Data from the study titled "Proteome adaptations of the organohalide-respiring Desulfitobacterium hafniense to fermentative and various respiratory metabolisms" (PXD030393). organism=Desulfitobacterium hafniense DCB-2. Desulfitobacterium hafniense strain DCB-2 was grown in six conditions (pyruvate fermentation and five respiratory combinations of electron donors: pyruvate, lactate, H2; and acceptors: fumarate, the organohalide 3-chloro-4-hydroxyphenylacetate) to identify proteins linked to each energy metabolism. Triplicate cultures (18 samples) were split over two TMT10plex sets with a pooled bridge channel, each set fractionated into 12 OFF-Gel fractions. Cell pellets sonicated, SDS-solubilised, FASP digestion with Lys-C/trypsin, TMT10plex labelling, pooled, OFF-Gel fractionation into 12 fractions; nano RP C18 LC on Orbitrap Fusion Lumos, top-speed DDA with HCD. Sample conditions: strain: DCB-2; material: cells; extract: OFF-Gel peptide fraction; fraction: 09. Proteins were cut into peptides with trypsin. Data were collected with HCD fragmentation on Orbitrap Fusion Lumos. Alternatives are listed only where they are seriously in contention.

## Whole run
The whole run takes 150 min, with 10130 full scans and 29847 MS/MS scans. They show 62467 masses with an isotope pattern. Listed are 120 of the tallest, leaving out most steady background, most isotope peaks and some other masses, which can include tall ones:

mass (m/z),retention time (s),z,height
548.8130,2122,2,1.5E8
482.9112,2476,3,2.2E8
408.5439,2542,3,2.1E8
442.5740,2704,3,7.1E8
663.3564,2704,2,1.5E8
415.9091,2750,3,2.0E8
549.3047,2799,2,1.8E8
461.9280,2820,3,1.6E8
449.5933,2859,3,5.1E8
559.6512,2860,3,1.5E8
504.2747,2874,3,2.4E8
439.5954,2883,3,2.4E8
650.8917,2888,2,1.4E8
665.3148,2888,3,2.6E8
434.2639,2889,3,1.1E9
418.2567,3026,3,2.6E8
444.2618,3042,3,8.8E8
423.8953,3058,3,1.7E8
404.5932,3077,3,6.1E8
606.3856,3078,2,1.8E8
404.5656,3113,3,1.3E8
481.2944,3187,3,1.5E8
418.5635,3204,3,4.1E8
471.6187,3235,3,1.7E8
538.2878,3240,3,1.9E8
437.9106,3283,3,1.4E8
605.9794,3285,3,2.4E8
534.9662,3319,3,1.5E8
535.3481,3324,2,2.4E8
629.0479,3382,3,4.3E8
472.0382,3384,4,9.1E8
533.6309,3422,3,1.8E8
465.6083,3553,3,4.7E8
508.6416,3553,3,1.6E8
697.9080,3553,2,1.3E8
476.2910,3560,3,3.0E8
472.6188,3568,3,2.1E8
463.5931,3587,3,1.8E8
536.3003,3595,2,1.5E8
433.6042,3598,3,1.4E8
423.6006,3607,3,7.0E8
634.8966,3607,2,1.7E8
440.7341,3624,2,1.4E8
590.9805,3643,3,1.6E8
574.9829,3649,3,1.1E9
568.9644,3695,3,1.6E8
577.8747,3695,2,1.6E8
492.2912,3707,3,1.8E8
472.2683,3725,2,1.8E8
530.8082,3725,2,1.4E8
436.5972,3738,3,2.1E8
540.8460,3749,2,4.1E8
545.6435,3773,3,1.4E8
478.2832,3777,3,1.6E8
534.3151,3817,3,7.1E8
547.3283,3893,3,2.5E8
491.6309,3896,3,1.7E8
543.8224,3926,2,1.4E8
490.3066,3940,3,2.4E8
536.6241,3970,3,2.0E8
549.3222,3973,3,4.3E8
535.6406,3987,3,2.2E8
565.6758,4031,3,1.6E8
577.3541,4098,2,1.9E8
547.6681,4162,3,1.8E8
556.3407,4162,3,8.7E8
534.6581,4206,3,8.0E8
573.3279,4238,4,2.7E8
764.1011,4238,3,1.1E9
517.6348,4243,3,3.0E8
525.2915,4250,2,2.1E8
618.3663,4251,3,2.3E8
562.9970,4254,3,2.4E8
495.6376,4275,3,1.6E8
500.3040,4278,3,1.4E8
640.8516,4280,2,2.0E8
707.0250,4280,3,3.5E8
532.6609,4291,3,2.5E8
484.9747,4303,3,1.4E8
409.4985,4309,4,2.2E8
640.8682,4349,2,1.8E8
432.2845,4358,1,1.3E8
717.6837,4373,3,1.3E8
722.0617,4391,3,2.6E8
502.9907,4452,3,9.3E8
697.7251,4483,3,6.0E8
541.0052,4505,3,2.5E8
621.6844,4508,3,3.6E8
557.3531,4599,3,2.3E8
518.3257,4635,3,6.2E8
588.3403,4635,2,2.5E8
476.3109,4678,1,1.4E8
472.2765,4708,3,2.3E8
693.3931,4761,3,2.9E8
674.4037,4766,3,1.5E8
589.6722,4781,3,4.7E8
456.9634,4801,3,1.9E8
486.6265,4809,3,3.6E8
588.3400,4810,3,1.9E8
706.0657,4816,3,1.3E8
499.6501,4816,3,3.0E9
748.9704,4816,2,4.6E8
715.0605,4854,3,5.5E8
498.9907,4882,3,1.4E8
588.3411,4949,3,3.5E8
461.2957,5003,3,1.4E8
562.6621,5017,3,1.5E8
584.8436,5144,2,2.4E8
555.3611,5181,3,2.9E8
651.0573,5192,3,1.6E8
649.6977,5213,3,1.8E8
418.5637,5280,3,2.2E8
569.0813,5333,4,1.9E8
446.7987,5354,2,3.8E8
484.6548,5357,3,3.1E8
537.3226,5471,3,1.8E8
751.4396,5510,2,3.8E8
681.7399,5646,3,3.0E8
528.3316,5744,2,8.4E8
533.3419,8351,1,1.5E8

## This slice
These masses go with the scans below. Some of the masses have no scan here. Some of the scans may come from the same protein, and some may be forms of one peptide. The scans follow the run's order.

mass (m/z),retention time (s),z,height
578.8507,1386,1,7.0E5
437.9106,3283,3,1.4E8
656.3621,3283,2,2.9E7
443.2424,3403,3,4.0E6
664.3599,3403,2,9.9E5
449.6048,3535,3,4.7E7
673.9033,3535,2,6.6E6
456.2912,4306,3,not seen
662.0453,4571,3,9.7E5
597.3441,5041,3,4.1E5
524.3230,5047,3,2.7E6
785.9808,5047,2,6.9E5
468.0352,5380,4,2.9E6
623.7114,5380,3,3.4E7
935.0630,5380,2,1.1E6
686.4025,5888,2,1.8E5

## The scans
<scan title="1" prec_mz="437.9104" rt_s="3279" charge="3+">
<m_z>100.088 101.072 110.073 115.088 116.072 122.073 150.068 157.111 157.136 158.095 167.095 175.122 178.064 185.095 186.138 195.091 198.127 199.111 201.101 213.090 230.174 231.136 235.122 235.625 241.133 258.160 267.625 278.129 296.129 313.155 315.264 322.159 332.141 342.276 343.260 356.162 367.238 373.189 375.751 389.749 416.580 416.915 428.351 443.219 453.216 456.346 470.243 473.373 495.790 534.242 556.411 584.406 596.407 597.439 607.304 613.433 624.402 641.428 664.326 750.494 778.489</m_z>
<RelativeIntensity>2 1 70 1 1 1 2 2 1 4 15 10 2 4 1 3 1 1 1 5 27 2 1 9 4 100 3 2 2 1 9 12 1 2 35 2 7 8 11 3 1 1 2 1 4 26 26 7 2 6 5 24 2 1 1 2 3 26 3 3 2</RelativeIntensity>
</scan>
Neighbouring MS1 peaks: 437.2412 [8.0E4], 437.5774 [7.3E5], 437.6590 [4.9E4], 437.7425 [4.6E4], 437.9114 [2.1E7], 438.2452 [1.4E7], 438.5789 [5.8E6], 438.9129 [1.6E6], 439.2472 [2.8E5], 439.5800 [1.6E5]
Likeliest peptide: [TMT6plex]-ILQGHPDM[Oxidation]R [very high]
Assignments: [(101.07, "imm(Q)"), (110.07, "imm(H)"), (157.11, "y1-H2O+"), (158.10, "y1-NH3+"), (167.10, "int. GH-CO"), (175.12, "y1+"), (185.10, "int. PD-CO"), (195.09, "int. GH"), (213.09, "int. PD"), (230.17, "tag ion"), (235.12, "int. HP"), (235.63, "y4-CH4SO++"), (258.16, "y2-CH4SO+"), (267.63, "y4++"), (315.26, "a1+"), (322.16, "y2+"), (343.26, "b1+"), (373.19, "y3-CH4SO+"), (389.75, "b5++"), (416.58, "parent-CH4SO+++"), (416.92, "parent-CH4SO+++ 13C"), (428.35, "a2+"), (456.35, "b2+"), (470.24, "y4-CH4SO+"), (495.79, "b7++"), (534.24, "y4+"), (556.41, "a3+"), (584.41, "b3+"), (607.30, "y5-CH4SO+"), (613.43, "a4+"), (624.40, "b4-NH3+"), (641.43, "b4+"), (664.33, "y6-CH4SO+"), (750.49, "a5+"), (778.49, "b5+")]

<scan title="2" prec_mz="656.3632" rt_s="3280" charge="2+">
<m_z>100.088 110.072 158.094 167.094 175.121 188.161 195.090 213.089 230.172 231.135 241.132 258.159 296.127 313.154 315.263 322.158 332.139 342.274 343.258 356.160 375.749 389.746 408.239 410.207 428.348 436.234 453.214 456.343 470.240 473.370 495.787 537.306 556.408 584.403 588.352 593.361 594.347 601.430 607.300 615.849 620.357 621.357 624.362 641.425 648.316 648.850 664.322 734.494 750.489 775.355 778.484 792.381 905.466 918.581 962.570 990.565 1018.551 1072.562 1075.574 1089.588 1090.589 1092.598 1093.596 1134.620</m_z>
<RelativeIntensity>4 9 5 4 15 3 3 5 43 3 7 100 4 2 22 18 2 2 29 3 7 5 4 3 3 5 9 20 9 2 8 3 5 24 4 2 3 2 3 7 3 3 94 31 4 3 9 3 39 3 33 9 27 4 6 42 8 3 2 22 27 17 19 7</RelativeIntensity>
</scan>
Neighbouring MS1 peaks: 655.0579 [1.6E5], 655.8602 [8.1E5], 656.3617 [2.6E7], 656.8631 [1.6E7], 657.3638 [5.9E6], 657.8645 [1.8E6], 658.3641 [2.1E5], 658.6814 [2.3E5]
Same neutral mass as scan 1, at another charge and at about the same time. The peaks in common include scan 1's b2+, b3+, b4+, b5+, b5++, b7++, y1+ and y2+.
Likeliest peptide: [TMT6plex]-ILQGHPDM[Oxidation]R [very high]
Assignments: [(110.07, "imm(H)"), (158.09, "y1-NH3+"), (175.12, "y1+"), (230.17, "tag ion"), (258.16, "y2-CH4SO+"), (315.26, "a1+"), (322.16, "y2+"), (343.26, "b1+"), (389.75, "b5++"), (428.35, "a2+"), (436.23, "int. LQGH"), (456.34, "b2+"), (470.24, "y4-CH4SO+"), (495.79, "b7++"), (556.41, "a3+"), (584.40, "b3+"), (607.30, "y5-CH4SO+"), (624.36, "parent-CH4SO++"), (641.43, "b4+"), (664.32, "y6-CH4SO+"), (750.49, "a5+"), (778.48, "b5+"), (792.38, "y7-CH4SO+"), (905.47, "y8-CH4SO+"), (962.57, "a7+"), (990.57, "b7+")]

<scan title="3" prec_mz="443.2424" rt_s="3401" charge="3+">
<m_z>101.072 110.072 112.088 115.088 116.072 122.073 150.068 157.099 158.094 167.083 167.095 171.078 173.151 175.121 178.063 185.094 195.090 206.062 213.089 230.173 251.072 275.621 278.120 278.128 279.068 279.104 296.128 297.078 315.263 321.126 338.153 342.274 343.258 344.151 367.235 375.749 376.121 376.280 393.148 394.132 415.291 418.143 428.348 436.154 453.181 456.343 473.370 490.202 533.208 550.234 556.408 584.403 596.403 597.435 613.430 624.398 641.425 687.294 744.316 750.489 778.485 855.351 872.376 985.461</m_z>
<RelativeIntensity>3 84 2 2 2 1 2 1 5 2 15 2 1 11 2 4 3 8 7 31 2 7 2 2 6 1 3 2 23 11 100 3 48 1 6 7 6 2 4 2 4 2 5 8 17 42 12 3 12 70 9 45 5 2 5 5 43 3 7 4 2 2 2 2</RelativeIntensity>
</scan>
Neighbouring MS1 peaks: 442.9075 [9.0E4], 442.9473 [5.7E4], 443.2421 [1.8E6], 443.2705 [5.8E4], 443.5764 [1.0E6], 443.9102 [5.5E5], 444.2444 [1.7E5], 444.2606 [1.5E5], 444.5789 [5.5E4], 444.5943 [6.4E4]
Relative to scan 2, this peptide measures about 15.99 Da heavier. The peaks in common include scan 2's b1+, b2+, b3+, b4+, b5+ and y1+. Moved by the same mass: that scan's y2+ to 338.15.
Likeliest peptide: [TMT6plex]-ILQGHPDM[Dioxidation]R [high]
Assignments: [(101.07, "imm(Q)"), (110.07, "imm(H)"), (112.09, "imm(R-NH3)"), (158.09, "y1-NH3+"), (167.10, "int. GH-CO"), (175.12, "y1+"), (185.09, "int. PD-CO"), (195.09, "int. GH"), (213.09, "int. PD"), (230.17, "tag ion"), (251.07, "int. DM[Dioxidation]-CO"), (275.62, "y4++"), (279.07, "int. DM[Dioxidation]"), (315.26, "a1+"), (321.13, "y2-NH3+"), (338.15, "y2+"), (343.26, "b1+"), (344.15, "y5++"), (376.12, "int. PDM[Dioxidation]"), (428.35, "a2+"), (436.15, "y3-NH3+"), (453.18, "y3+"), (456.34, "b2+"), (533.21, "y4-NH3+"), (550.23, "y4+"), (556.41, "a3+"), (584.40, "b3+"), (613.43, "a4+"), (624.40, "b4-NH3+"), (641.43, "b4+"), (687.29, "y5+"), (744.32, "y6+"), (750.49, "a5+"), (778.49, "b5+"), (855.35, "y7-NH3+"), (872.38, "y7+"), (985.46, "y8+")]

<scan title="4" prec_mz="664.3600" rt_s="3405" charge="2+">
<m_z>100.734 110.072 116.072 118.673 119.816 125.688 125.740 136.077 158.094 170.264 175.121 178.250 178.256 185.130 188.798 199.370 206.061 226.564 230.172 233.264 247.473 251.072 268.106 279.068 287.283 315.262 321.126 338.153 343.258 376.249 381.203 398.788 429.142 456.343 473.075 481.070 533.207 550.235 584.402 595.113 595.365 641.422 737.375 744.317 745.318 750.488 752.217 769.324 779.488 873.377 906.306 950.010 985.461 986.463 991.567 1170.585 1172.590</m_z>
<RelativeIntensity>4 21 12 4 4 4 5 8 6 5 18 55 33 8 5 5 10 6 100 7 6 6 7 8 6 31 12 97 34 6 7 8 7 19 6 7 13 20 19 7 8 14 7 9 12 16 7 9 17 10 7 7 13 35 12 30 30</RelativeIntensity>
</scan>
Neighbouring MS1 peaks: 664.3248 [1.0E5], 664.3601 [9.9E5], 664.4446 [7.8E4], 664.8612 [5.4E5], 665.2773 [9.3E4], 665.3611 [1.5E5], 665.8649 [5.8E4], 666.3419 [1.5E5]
Same neutral mass as scan 3, in a different charge state and at about the same time. Shared peaks include that scan's b2+, b3+, b4+, y1+, y2+, y4+, y6+ and y8+.
Likeliest peptide: [TMT6plex]-ILQGHPDM[Dioxidation]R [high]
Assignments: [(110.07, "imm(H)"), (158.09, "y1-NH3+"), (175.12, "y1+"), (230.17, "tag ion"), (315.26, "a1+"), (321.13, "y2-NH3+"), (338.15, "y2+"), (343.26, "b1+"), (456.34, "b2+"), (533.21, "y4-NH3+"), (550.24, "y4+"), (584.40, "b3+"), (641.42, "b4+"), (744.32, "y6+"), (985.46, "y8+")]

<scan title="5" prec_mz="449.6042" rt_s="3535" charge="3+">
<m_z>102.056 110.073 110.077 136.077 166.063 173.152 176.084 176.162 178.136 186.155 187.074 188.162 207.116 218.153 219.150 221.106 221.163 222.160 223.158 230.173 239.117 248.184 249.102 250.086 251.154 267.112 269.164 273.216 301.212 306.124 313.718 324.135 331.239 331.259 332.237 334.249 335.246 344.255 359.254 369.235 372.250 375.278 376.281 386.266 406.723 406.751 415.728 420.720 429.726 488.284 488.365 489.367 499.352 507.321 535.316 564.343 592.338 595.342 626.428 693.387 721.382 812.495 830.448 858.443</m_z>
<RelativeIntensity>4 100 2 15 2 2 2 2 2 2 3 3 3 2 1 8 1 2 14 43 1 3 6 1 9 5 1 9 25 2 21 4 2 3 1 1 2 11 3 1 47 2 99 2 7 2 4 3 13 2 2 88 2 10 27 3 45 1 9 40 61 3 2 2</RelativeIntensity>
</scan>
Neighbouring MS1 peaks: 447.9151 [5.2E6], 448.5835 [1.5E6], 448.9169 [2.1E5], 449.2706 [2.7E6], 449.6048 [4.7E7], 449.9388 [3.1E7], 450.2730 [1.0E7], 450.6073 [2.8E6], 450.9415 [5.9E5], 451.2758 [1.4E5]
Likeliest peptide: [TMT6plex]-AAYGEHLK[TMT6plex] [very high]
Assignments: [(102.06, "imm(E)"), (110.07, "imm(H)"), (136.08, "imm(Y)"), (187.07, "int. GE"), (223.16, "int. HL-CO"), (230.17, "tag ion"), (239.12, "int. EH-CO"), (249.10, "int. EH-H2O"), (251.15, "int. HL"), (267.11, "int. EH"), (273.22, "a1+"), (301.21, "b1+"), (306.12, "int. GEH-H2O"), (313.72, "y3++"), (324.14, "int. GEH"), (344.26, "a2+"), (359.25, "y1-NH3+"), (369.24, "y4-H2O++"), (372.25, "b2+"), (376.28, "y1+"), (406.75, "y5++"), (420.72, "b6-H2O++"), (429.73, "b6++"), (488.28, "y6++"), (489.37, "y2+"), (507.32, "a3+"), (535.32, "b3+"), (564.34, "a4+"), (592.34, "b4+"), (626.43, "y3+"), (693.39, "a5+"), (721.38, "b5+"), (812.50, "y5+"), (830.45, "a6+"), (858.44, "b6+")]

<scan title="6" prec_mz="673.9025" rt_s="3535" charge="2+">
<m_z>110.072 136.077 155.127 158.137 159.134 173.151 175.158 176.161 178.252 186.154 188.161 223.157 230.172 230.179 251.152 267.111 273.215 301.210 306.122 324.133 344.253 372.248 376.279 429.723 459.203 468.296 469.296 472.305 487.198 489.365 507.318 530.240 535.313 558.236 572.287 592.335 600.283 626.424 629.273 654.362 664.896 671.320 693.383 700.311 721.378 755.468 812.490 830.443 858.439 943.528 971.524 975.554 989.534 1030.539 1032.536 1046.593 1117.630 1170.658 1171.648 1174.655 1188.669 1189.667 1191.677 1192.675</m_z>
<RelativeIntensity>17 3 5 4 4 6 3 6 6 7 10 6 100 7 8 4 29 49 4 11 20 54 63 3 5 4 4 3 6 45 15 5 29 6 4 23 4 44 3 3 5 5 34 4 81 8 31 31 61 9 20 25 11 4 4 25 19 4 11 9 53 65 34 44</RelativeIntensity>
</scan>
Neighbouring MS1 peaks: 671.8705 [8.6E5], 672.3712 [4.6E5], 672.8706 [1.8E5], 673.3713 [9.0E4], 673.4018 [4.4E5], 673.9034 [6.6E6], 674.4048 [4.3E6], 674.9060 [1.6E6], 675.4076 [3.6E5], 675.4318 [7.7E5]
The same neutral mass as scan 5, at another charge and at about the same time. The peaks in common include that scan's b4+, b5+, b6+, b6++, y1+, y2+, y3+ and y5+.
Likeliest peptide: [TMT6plex]-AAYGEHLK[TMT6plex] [very high]
Assignments: [(110.07, "imm(H)"), (136.08, "imm(Y)"), (223.16, "int. HL-CO"), (230.17, "tag ion"), (251.15, "int. HL"), (267.11, "int. EH"), (273.22, "a1+"), (301.21, "b1+"), (306.12, "int. GEH-H2O"), (324.13, "int. GEH"), (344.25, "a2+"), (372.25, "b2+"), (376.28, "y1+"), (429.72, "b6++"), (487.20, "int. YGEH"), (489.37, "y2+"), (507.32, "a3+"), (535.31, "b3+"), (592.34, "b4+"), (626.42, "y3+"), (664.90, "parent-H2O++"), (693.38, "a5+"), (721.38, "b5+"), (755.47, "y4+"), (812.49, "y5+"), (830.44, "a6+"), (858.44, "b6+"), (943.53, "a7+"), (971.52, "b7+"), (975.55, "y6+"), (1046.59, "y7+")]

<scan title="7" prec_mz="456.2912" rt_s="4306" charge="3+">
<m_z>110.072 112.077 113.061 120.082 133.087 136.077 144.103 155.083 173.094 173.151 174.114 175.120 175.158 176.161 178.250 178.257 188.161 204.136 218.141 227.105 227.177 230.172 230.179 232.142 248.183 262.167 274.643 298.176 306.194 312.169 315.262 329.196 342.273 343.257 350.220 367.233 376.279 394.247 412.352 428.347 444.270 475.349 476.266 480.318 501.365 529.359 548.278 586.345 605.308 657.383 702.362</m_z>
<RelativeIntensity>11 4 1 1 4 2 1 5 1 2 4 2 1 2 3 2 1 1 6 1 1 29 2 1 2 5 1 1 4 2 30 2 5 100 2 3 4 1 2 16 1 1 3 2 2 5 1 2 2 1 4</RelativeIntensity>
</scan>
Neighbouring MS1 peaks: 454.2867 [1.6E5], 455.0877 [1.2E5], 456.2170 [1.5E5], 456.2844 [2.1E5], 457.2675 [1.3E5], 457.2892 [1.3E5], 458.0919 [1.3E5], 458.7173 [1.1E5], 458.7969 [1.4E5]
Likeliest peptide: [TMT6plex]-LHN[Deamidated]SLPVK[TMT6plex] [high]
Assignments: [(110.07, "imm(H)"), (230.17, "tag ion"), (298.18, "b3++"), (315.26, "a1+"), (343.26, "b1+"), (376.28, "y1+"), (475.35, "y2+"), (480.32, "b2+")]

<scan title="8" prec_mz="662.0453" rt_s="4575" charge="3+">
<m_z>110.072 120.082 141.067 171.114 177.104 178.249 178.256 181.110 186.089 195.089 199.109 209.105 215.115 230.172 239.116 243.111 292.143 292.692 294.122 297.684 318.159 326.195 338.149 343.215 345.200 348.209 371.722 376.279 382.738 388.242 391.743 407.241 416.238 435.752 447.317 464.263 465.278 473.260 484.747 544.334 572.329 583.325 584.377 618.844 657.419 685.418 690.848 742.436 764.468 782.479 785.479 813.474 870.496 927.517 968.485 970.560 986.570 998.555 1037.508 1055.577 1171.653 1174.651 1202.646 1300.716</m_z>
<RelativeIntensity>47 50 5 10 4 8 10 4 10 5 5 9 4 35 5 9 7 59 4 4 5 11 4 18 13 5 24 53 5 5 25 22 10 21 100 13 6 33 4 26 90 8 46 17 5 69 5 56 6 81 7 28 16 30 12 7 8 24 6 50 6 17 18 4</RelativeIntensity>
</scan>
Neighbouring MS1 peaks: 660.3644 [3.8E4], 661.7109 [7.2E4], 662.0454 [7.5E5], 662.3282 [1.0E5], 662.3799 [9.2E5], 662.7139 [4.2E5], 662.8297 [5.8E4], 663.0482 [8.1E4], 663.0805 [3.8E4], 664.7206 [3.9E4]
Likeliest peptide: [TMT6plex]-DAGVIGAGGAGFPTHAK[TMT6plex] [very high]
Assignments: [(110.07, "imm(H)"), (120.08, "imm(F)"), (171.11, "int. IG"), (181.11, "int. HA-CO"), (186.09, "int. GAG"), (199.11, "int. PT"), (209.11, "int. HA"), (230.17, "tag ion"), (239.12, "int. TH"), (243.11, "int. GAGG"), (292.69, "y3++"), (343.22, "y4++"), (345.20, "b1+"), (376.28, "y1+"), (382.74, "y5-H2O++"), (388.24, "a2+"), (391.74, "y5++"), (416.24, "b2+"), (447.32, "y2+"), (465.28, "y6++"), (473.26, "b3+"), (544.33, "a4+"), (572.33, "b4+"), (584.38, "y3+"), (657.42, "a5+"), (685.42, "b5+"), (742.44, "b6+"), (764.47, "y5-H2O+"), (782.48, "y5+"), (785.48, "a7+"), (813.47, "b7+"), (870.50, "b8+"), (927.52, "b9+"), (970.56, "a10+"), (986.57, "y7+"), (998.56, "b10+"), (1055.58, "b11+"), (1171.65, "y10+"), (1174.65, "a12+"), (1202.65, "b12+")]

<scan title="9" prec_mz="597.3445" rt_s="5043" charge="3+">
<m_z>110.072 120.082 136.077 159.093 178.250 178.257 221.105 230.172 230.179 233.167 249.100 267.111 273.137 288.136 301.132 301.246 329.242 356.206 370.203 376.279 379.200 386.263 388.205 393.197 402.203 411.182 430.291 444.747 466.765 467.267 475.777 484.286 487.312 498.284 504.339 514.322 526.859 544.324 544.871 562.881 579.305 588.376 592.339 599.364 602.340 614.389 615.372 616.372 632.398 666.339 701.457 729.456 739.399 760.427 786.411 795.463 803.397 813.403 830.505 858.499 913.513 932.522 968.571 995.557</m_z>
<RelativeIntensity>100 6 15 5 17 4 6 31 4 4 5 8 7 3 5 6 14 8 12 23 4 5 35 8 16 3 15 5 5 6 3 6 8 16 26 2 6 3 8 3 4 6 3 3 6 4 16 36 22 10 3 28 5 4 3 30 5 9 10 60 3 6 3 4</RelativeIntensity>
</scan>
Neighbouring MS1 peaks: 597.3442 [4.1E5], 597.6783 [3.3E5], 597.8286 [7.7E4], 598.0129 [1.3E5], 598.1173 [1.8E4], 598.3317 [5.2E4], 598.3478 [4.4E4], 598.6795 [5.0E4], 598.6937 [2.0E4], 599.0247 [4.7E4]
Likeliest peptide: [TMT6plex]-VTWLEHYQQK[TMT6plex] [very high]
Assignments: [(110.07, "imm(H)"), (136.08, "imm(Y)"), (159.09, "imm(W)"), (230.17, "tag ion"), (249.10, "int. EH-H2O"), (267.11, "int. EH"), (273.14, "int. HY-CO"), (288.14, "int. TW"), (301.13, "int. HY"), (301.25, "a1+"), (329.24, "b1+"), (376.28, "y1+"), (430.29, "b2+"), (466.77, "y5++"), (487.31, "y2-NH3+"), (498.28, "b6++"), (504.34, "y2+"), (588.38, "a3+"), (614.39, "y3-H2O+"), (615.37, "y3-NH3+"), (616.37, "b3+"), (632.40, "y3+"), (701.46, "a4+"), (729.46, "b4+"), (795.46, "y4+"), (830.51, "a5+"), (858.50, "b5+"), (932.52, "y5+"), (995.56, "b6+")]

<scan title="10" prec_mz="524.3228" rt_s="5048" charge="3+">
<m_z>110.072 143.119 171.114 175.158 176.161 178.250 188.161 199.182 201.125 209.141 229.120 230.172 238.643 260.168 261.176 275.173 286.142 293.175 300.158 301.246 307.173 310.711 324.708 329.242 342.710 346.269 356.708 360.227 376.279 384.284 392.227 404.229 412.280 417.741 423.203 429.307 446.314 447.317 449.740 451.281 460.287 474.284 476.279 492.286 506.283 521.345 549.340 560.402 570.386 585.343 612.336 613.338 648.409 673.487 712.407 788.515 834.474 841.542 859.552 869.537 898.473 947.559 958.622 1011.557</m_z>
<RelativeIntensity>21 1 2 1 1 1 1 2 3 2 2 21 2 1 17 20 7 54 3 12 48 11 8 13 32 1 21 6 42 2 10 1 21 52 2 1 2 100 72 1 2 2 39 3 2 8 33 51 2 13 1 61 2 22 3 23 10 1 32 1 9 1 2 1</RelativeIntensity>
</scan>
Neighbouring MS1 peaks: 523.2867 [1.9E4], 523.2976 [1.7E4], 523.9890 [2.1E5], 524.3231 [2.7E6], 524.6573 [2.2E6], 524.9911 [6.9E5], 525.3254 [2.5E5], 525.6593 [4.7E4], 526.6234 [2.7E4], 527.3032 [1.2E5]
Likeliest peptide: [TMT6plex]-VM[Oxidation]HVADLLAK[TMT6plex] [very high]
Assignments: [(110.07, "imm(H)"), (143.12, "int. VA-CO"), (171.11, "int. VA"), (201.13, "int. DL-CO"), (229.12, "int. DL"), (230.17, "tag ion"), (286.14, "int. VAD"), (300.16, "int. ADL"), (301.25, "a1+"), (307.17, "b3++"), (329.24, "b1+"), (356.71, "b4++"), (376.28, "y1+"), (392.23, "b5++"), (412.28, "b2-CH4SO+"), (423.20, "int. HVAD"), (429.31, "y2-H2O+"), (447.32, "y2+"), (449.74, "b6++"), (476.28, "b2+"), (506.28, "b7++"), (549.34, "b3-CH4SO+"), (560.40, "y3+"), (585.34, "a3+"), (613.34, "b3+"), (648.41, "b4-CH4SO+"), (673.49, "y4+"), (712.41, "b4+"), (788.52, "y5+"), (834.47, "b6-CH4SO+"), (841.54, "y6-H2O+"), (859.55, "y6+"), (898.47, "b6+"), (947.56, "b7-CH4SO+"), (958.62, "y7+"), (1011.56, "b7+")]

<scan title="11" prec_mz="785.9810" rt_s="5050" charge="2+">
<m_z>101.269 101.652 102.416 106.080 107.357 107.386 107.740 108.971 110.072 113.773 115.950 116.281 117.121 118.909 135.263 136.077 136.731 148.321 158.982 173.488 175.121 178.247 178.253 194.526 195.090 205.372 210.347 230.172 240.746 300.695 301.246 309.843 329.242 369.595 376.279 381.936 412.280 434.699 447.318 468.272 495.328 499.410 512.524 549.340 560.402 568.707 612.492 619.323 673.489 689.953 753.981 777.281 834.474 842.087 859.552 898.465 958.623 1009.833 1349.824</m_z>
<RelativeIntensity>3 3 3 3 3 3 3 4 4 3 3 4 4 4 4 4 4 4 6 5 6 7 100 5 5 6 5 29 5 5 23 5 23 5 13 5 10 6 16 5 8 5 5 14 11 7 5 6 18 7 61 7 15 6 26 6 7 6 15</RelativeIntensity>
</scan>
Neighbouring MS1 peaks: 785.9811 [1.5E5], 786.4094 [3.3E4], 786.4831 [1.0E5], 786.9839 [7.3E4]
The same neutral mass as scan 10, in a different charge state and at about the same time. Recurring here: that scan's b1+, y1+, y2+, y3+, y4+, y6+ and y7+.
Likeliest peptide: [TMT6plex]-VM[Oxidation]HVADLLAK[TMT6plex] [very high]
Assignments: [(110.07, "imm(H)"), (230.17, "tag ion"), (301.25, "a1+"), (329.24, "b1+"), (376.28, "y1+"), (412.28, "b2-CH4SO+"), (447.32, "y2+"), (549.34, "b3-CH4SO+"), (560.40, "y3+"), (673.49, "y4+"), (753.98, "parent-CH4SO++"), (834.47, "b6-CH4SO+"), (859.55, "y6+"), (958.62, "y7+")]

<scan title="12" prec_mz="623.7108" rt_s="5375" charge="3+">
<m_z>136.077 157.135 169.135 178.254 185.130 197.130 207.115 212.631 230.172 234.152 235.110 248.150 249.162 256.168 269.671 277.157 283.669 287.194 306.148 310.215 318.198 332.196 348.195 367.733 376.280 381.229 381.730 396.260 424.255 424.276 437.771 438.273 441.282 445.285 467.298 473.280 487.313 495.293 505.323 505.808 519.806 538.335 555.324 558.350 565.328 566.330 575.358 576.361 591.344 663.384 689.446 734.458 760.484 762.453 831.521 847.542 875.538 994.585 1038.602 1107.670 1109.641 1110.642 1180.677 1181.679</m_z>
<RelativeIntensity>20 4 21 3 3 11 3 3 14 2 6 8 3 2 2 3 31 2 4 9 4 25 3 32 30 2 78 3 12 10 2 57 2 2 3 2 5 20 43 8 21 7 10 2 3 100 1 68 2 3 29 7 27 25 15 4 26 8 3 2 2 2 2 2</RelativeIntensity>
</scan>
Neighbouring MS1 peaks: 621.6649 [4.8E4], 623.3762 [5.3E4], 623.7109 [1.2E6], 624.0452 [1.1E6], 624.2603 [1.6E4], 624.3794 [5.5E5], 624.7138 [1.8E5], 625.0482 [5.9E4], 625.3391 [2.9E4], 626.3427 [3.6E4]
Likeliest peptide: [TMT6plex]-GHAAPVLYAALAEK[TMT6plex] [very high]
Assignments: [(136.08, "imm(Y)"), (157.14, "int. AL-CO"), (169.14, "int. PV-CO"), (185.13, "int. AL"), (197.13, "int. PV"), (207.12, "int. YA-CO"), (212.63, "b2++"), (230.17, "tag ion"), (235.11, "int. YA"), (248.15, "b3++"), (249.16, "int. LY-CO"), (256.17, "int. AAL"), (277.16, "int. LY"), (283.67, "b4++"), (287.19, "b1+"), (306.15, "int. YAA"), (310.22, "int. PVL"), (332.20, "b5++"), (348.20, "int. LYA"), (376.28, "y1+"), (381.73, "b6++"), (396.26, "a2+"), (424.26, "b2+"), (438.27, "b7++"), (467.30, "a3+"), (473.28, "int. PVLY"), (487.31, "y2-H2O+"), (495.29, "b3+"), (505.32, "y2+"), (519.81, "b8++"), (538.34, "a4+"), (555.32, "b9++"), (558.35, "y3-H2O+"), (566.33, "b4+"), (576.36, "y3+"), (663.38, "b5+"), (689.45, "y4+"), (734.46, "a6+"), (760.48, "y5+"), (762.45, "b6+"), (831.52, "y6+"), (847.54, "a7+"), (875.54, "b7+"), (994.59, "y7+"), (1038.60, "b8+"), (1107.67, "y8+"), (1109.64, "b9+"), (1110.64, "b9+ 13C"), (1180.68, "b10+"), (1181.68, "b10+ 13C")]

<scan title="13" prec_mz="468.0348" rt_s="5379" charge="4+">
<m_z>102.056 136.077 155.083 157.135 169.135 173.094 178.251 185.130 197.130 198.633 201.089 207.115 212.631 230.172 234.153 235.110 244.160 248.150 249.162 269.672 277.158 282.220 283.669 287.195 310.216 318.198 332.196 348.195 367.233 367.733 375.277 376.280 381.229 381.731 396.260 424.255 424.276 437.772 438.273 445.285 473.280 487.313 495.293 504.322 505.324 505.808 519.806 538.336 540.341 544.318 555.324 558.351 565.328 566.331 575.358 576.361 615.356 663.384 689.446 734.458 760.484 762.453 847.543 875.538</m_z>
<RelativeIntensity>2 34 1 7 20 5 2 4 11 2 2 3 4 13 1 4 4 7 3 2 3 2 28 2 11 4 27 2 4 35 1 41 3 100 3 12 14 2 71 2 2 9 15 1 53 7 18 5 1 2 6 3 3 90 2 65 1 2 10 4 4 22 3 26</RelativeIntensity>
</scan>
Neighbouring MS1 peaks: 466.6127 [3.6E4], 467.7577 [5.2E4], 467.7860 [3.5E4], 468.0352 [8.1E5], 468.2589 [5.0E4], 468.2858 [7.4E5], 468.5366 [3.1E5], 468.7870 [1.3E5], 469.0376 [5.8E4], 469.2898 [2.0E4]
Same neutral mass as scan 12, at another charge and at about the same time. The peaks in common include scan 12's b7++, b8++, b9++, y1+, y2+, y3+, y4+ and y5+.
Likeliest peptide: [TMT6plex]-GHAAPVLYAALAEK[TMT6plex] [very high]
Assignments: [(102.06, "imm(E)"), (136.08, "imm(Y)"), (157.14, "int. AL-CO"), (169.14, "int. PV-CO"), (173.09, "int. AE-CO"), (185.13, "int. AL"), (197.13, "int. PV"), (201.09, "int. AE"), (207.12, "int. YA-CO"), (212.63, "b2++"), (230.17, "tag ion"), (235.11, "int. YA"), (244.16, "y2-H2O++"), (248.15, "b3++"), (249.16, "int. LY-CO"), (277.16, "int. LY"), (283.67, "b4++"), (287.20, "b1+"), (310.22, "int. PVL"), (332.20, "b5++"), (348.20, "int. LYA"), (376.28, "y1+"), (381.73, "b6++"), (396.26, "a2+"), (424.26, "b2+"), (438.27, "b7++"), (473.28, "int. PVLY"), (487.31, "y2-H2O+"), (495.29, "b3+"), (505.32, "y2+"), (519.81, "b8++"), (538.34, "a4+"), (544.32, "int. PVLYA"), (555.32, "b9++"), (558.35, "y3-H2O+"), (566.33, "b4+"), (576.36, "y3+"), (615.36, "int. PVLYAA"), (663.38, "b5+"), (689.45, "y4+"), (734.46, "a6+"), (760.48, "y5+"), (762.45, "b6+"), (847.54, "a7+"), (875.54, "b7+")]

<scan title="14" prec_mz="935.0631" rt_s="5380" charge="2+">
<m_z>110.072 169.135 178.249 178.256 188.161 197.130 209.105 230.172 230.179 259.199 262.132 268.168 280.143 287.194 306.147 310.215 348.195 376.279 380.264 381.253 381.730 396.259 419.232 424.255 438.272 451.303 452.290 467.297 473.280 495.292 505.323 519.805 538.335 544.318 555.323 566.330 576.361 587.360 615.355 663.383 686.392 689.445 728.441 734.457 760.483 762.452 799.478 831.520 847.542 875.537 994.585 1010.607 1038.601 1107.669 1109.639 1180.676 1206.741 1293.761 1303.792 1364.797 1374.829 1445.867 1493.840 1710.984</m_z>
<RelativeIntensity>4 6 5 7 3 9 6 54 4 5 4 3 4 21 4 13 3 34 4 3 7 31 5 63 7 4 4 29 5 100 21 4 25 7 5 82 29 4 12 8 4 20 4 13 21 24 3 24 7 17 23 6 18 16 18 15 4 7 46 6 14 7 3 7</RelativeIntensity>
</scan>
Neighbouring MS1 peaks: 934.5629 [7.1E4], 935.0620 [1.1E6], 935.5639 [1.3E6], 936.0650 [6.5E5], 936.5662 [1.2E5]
The same neutral mass as scan 12, in a different charge state and at about the same time. Recurring here: scan 12's y1+, y2+, y3+, y4+, y5+, y6+, y7+ and y8+.
Likeliest peptide: [TMT6plex]-GHAAPVLYAALAEK[TMT6plex] [very high]
Assignments: [(110.07, "imm(H)"), (169.14, "int. PV-CO"), (197.13, "int. PV"), (209.11, "int. HA"), (230.17, "tag ion"), (259.20, "a1+"), (268.17, "int. APV"), (280.14, "int. HAA"), (287.19, "b1+"), (306.15, "int. YAA"), (310.22, "int. PVL"), (348.20, "int. LYA"), (376.28, "y1+"), (381.25, "int. APVL"), (396.26, "a2+"), (419.23, "int. LYAA"), (424.26, "b2+"), (438.27, "b7++"), (467.30, "a3+"), (473.28, "int. PVLY"), (495.29, "b3+"), (505.32, "y2+"), (519.81, "b8++"), (538.34, "a4+"), (544.32, "int. PVLYA"), (555.32, "b9++"), (566.33, "b4+"), (576.36, "y3+"), (615.36, "int. PVLYAA"), (663.38, "b5+"), (689.45, "y4+"), (734.46, "a6+"), (760.48, "y5+"), (762.45, "b6+"), (831.52, "y6+"), (847.54, "a7+"), (875.54, "b7+"), (994.59, "y7+"), (1010.61, "a8+"), (1038.60, "b8+"), (1107.67, "y8+"), (1109.64, "b9+"), (1180.68, "b10+"), (1206.74, "y9+"), (1293.76, "b11+"), (1303.79, "y10+"), (1364.80, "b12+"), (1374.83, "y11+"), (1445.87, "y12+"), (1493.84, "b13+")]

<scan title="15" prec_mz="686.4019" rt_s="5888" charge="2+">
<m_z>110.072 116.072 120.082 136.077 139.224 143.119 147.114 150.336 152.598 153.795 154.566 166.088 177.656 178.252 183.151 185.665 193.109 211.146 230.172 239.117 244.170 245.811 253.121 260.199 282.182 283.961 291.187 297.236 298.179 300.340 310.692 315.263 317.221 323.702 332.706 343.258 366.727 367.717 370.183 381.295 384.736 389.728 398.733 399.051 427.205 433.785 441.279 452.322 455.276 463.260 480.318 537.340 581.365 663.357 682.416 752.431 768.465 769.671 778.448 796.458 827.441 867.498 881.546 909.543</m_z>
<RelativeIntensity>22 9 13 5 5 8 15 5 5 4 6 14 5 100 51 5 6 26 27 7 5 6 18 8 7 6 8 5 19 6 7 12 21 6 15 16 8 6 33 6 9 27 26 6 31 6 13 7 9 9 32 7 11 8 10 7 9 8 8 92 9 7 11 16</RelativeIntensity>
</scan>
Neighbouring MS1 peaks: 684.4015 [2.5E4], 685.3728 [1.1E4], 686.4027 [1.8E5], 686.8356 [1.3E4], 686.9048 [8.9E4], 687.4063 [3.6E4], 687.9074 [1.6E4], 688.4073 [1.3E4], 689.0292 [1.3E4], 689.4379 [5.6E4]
Likeliest peptide: [TMT6plex]-IHTTNIPLSF [very high]
Assignments: [(110.07, "imm(H)"), (120.08, "imm(F)"), (166.09, "y1+"), (230.17, "tag ion"), (253.12, "y2+"), (298.18, "int. PLS"), (315.26, "a1+"), (343.26, "b1+"), (389.73, "b5-H2O++"), (398.73, "b5++"), (452.32, "a2+"), (455.28, "b6++"), (463.26, "y4+"), (480.32, "b2+"), (581.37, "b3+"), (682.42, "b4+"), (768.47, "a5+"), (778.45, "b5-H2O+"), (796.46, "b5+"), (881.55, "a6+"), (909.54, "b6+")]

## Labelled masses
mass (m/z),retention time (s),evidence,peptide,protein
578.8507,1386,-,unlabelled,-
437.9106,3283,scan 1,[TMT6plex]-ILQGHPDM[Oxidation]R,Transketolase domain protein (B8FYY8)
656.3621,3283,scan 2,[TMT6plex]-ILQGHPDM[Oxidation]R,Transketolase domain protein (B8FYY8)
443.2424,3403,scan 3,[TMT6plex]-ILQGHPDM[Dioxidation]R,Transketolase domain protein (B8FYY8)
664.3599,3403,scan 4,[TMT6plex]-ILQGHPDM[Dioxidation]R,Transketolase domain protein (B8FYY8)
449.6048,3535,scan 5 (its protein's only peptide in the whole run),[TMT6plex]-AAYGEHLK[TMT6plex],Glucose-1-phosphate thymidylyltransferase (B8FWH6) (rests on one peptide)
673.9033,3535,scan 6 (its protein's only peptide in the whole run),[TMT6plex]-AAYGEHLK[TMT6plex],Glucose-1-phosphate thymidylyltransferase (B8FWH6) (rests on one peptide)
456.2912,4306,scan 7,[TMT6plex]-LHN[Deamidated]SLPVK[TMT6plex],Glycolate oxidase iron-sulfur subunit (B8FVY4)
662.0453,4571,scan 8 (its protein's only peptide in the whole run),[TMT6plex]-DAGVIGAGGAGFPTHAK[TMT6plex],Respiratory-chain NADH dehydrogenase domain 51 kDa subunit (B8G0F4) (rests on one peptide)
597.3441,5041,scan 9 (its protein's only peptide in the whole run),[TMT6plex]-VTWLEHYQQK[TMT6plex],Cd(2+)-exporting ATPase (B8FYA3) (rests on one peptide)
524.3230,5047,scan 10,[TMT6plex]-VM[Oxidation]HVADLLAK[TMT6plex],Glycolate oxidase iron-sulfur subunit (B8FVY4)
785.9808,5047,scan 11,[TMT6plex]-VM[Oxidation]HVADLLAK[TMT6plex],Glycolate oxidase iron-sulfur subunit (B8FVY4)
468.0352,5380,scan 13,[TMT6plex]-GHAAPVLYAALAEK[TMT6plex],Transketolase domain protein (B8FYY8)
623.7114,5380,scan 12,[TMT6plex]-GHAAPVLYAALAEK[TMT6plex],Transketolase domain protein (B8FYY8)
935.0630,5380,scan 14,[TMT6plex]-GHAAPVLYAALAEK[TMT6plex],Transketolase domain protein (B8FYY8)
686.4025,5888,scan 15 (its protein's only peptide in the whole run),[TMT6plex]-IHTTNIPLSF,GerMN domain-containing protein (B8FY72) (rests on one peptide)

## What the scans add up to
- Scans 1, 2, 3, 4, 12, 13 and 14: 2 peptides of Transketolase domain protein (Dhaf_4745, B8FYY8). These scans cover residues 68-81 and 98-106 of its 277 residues.
- Scans 7, 10 and 11: 2 peptides of Glycolate oxidase iron-sulfur subunit (Dhaf_0706, B8FVY4). These scans cover residues 296-303 and 401-410 of its 414 residues.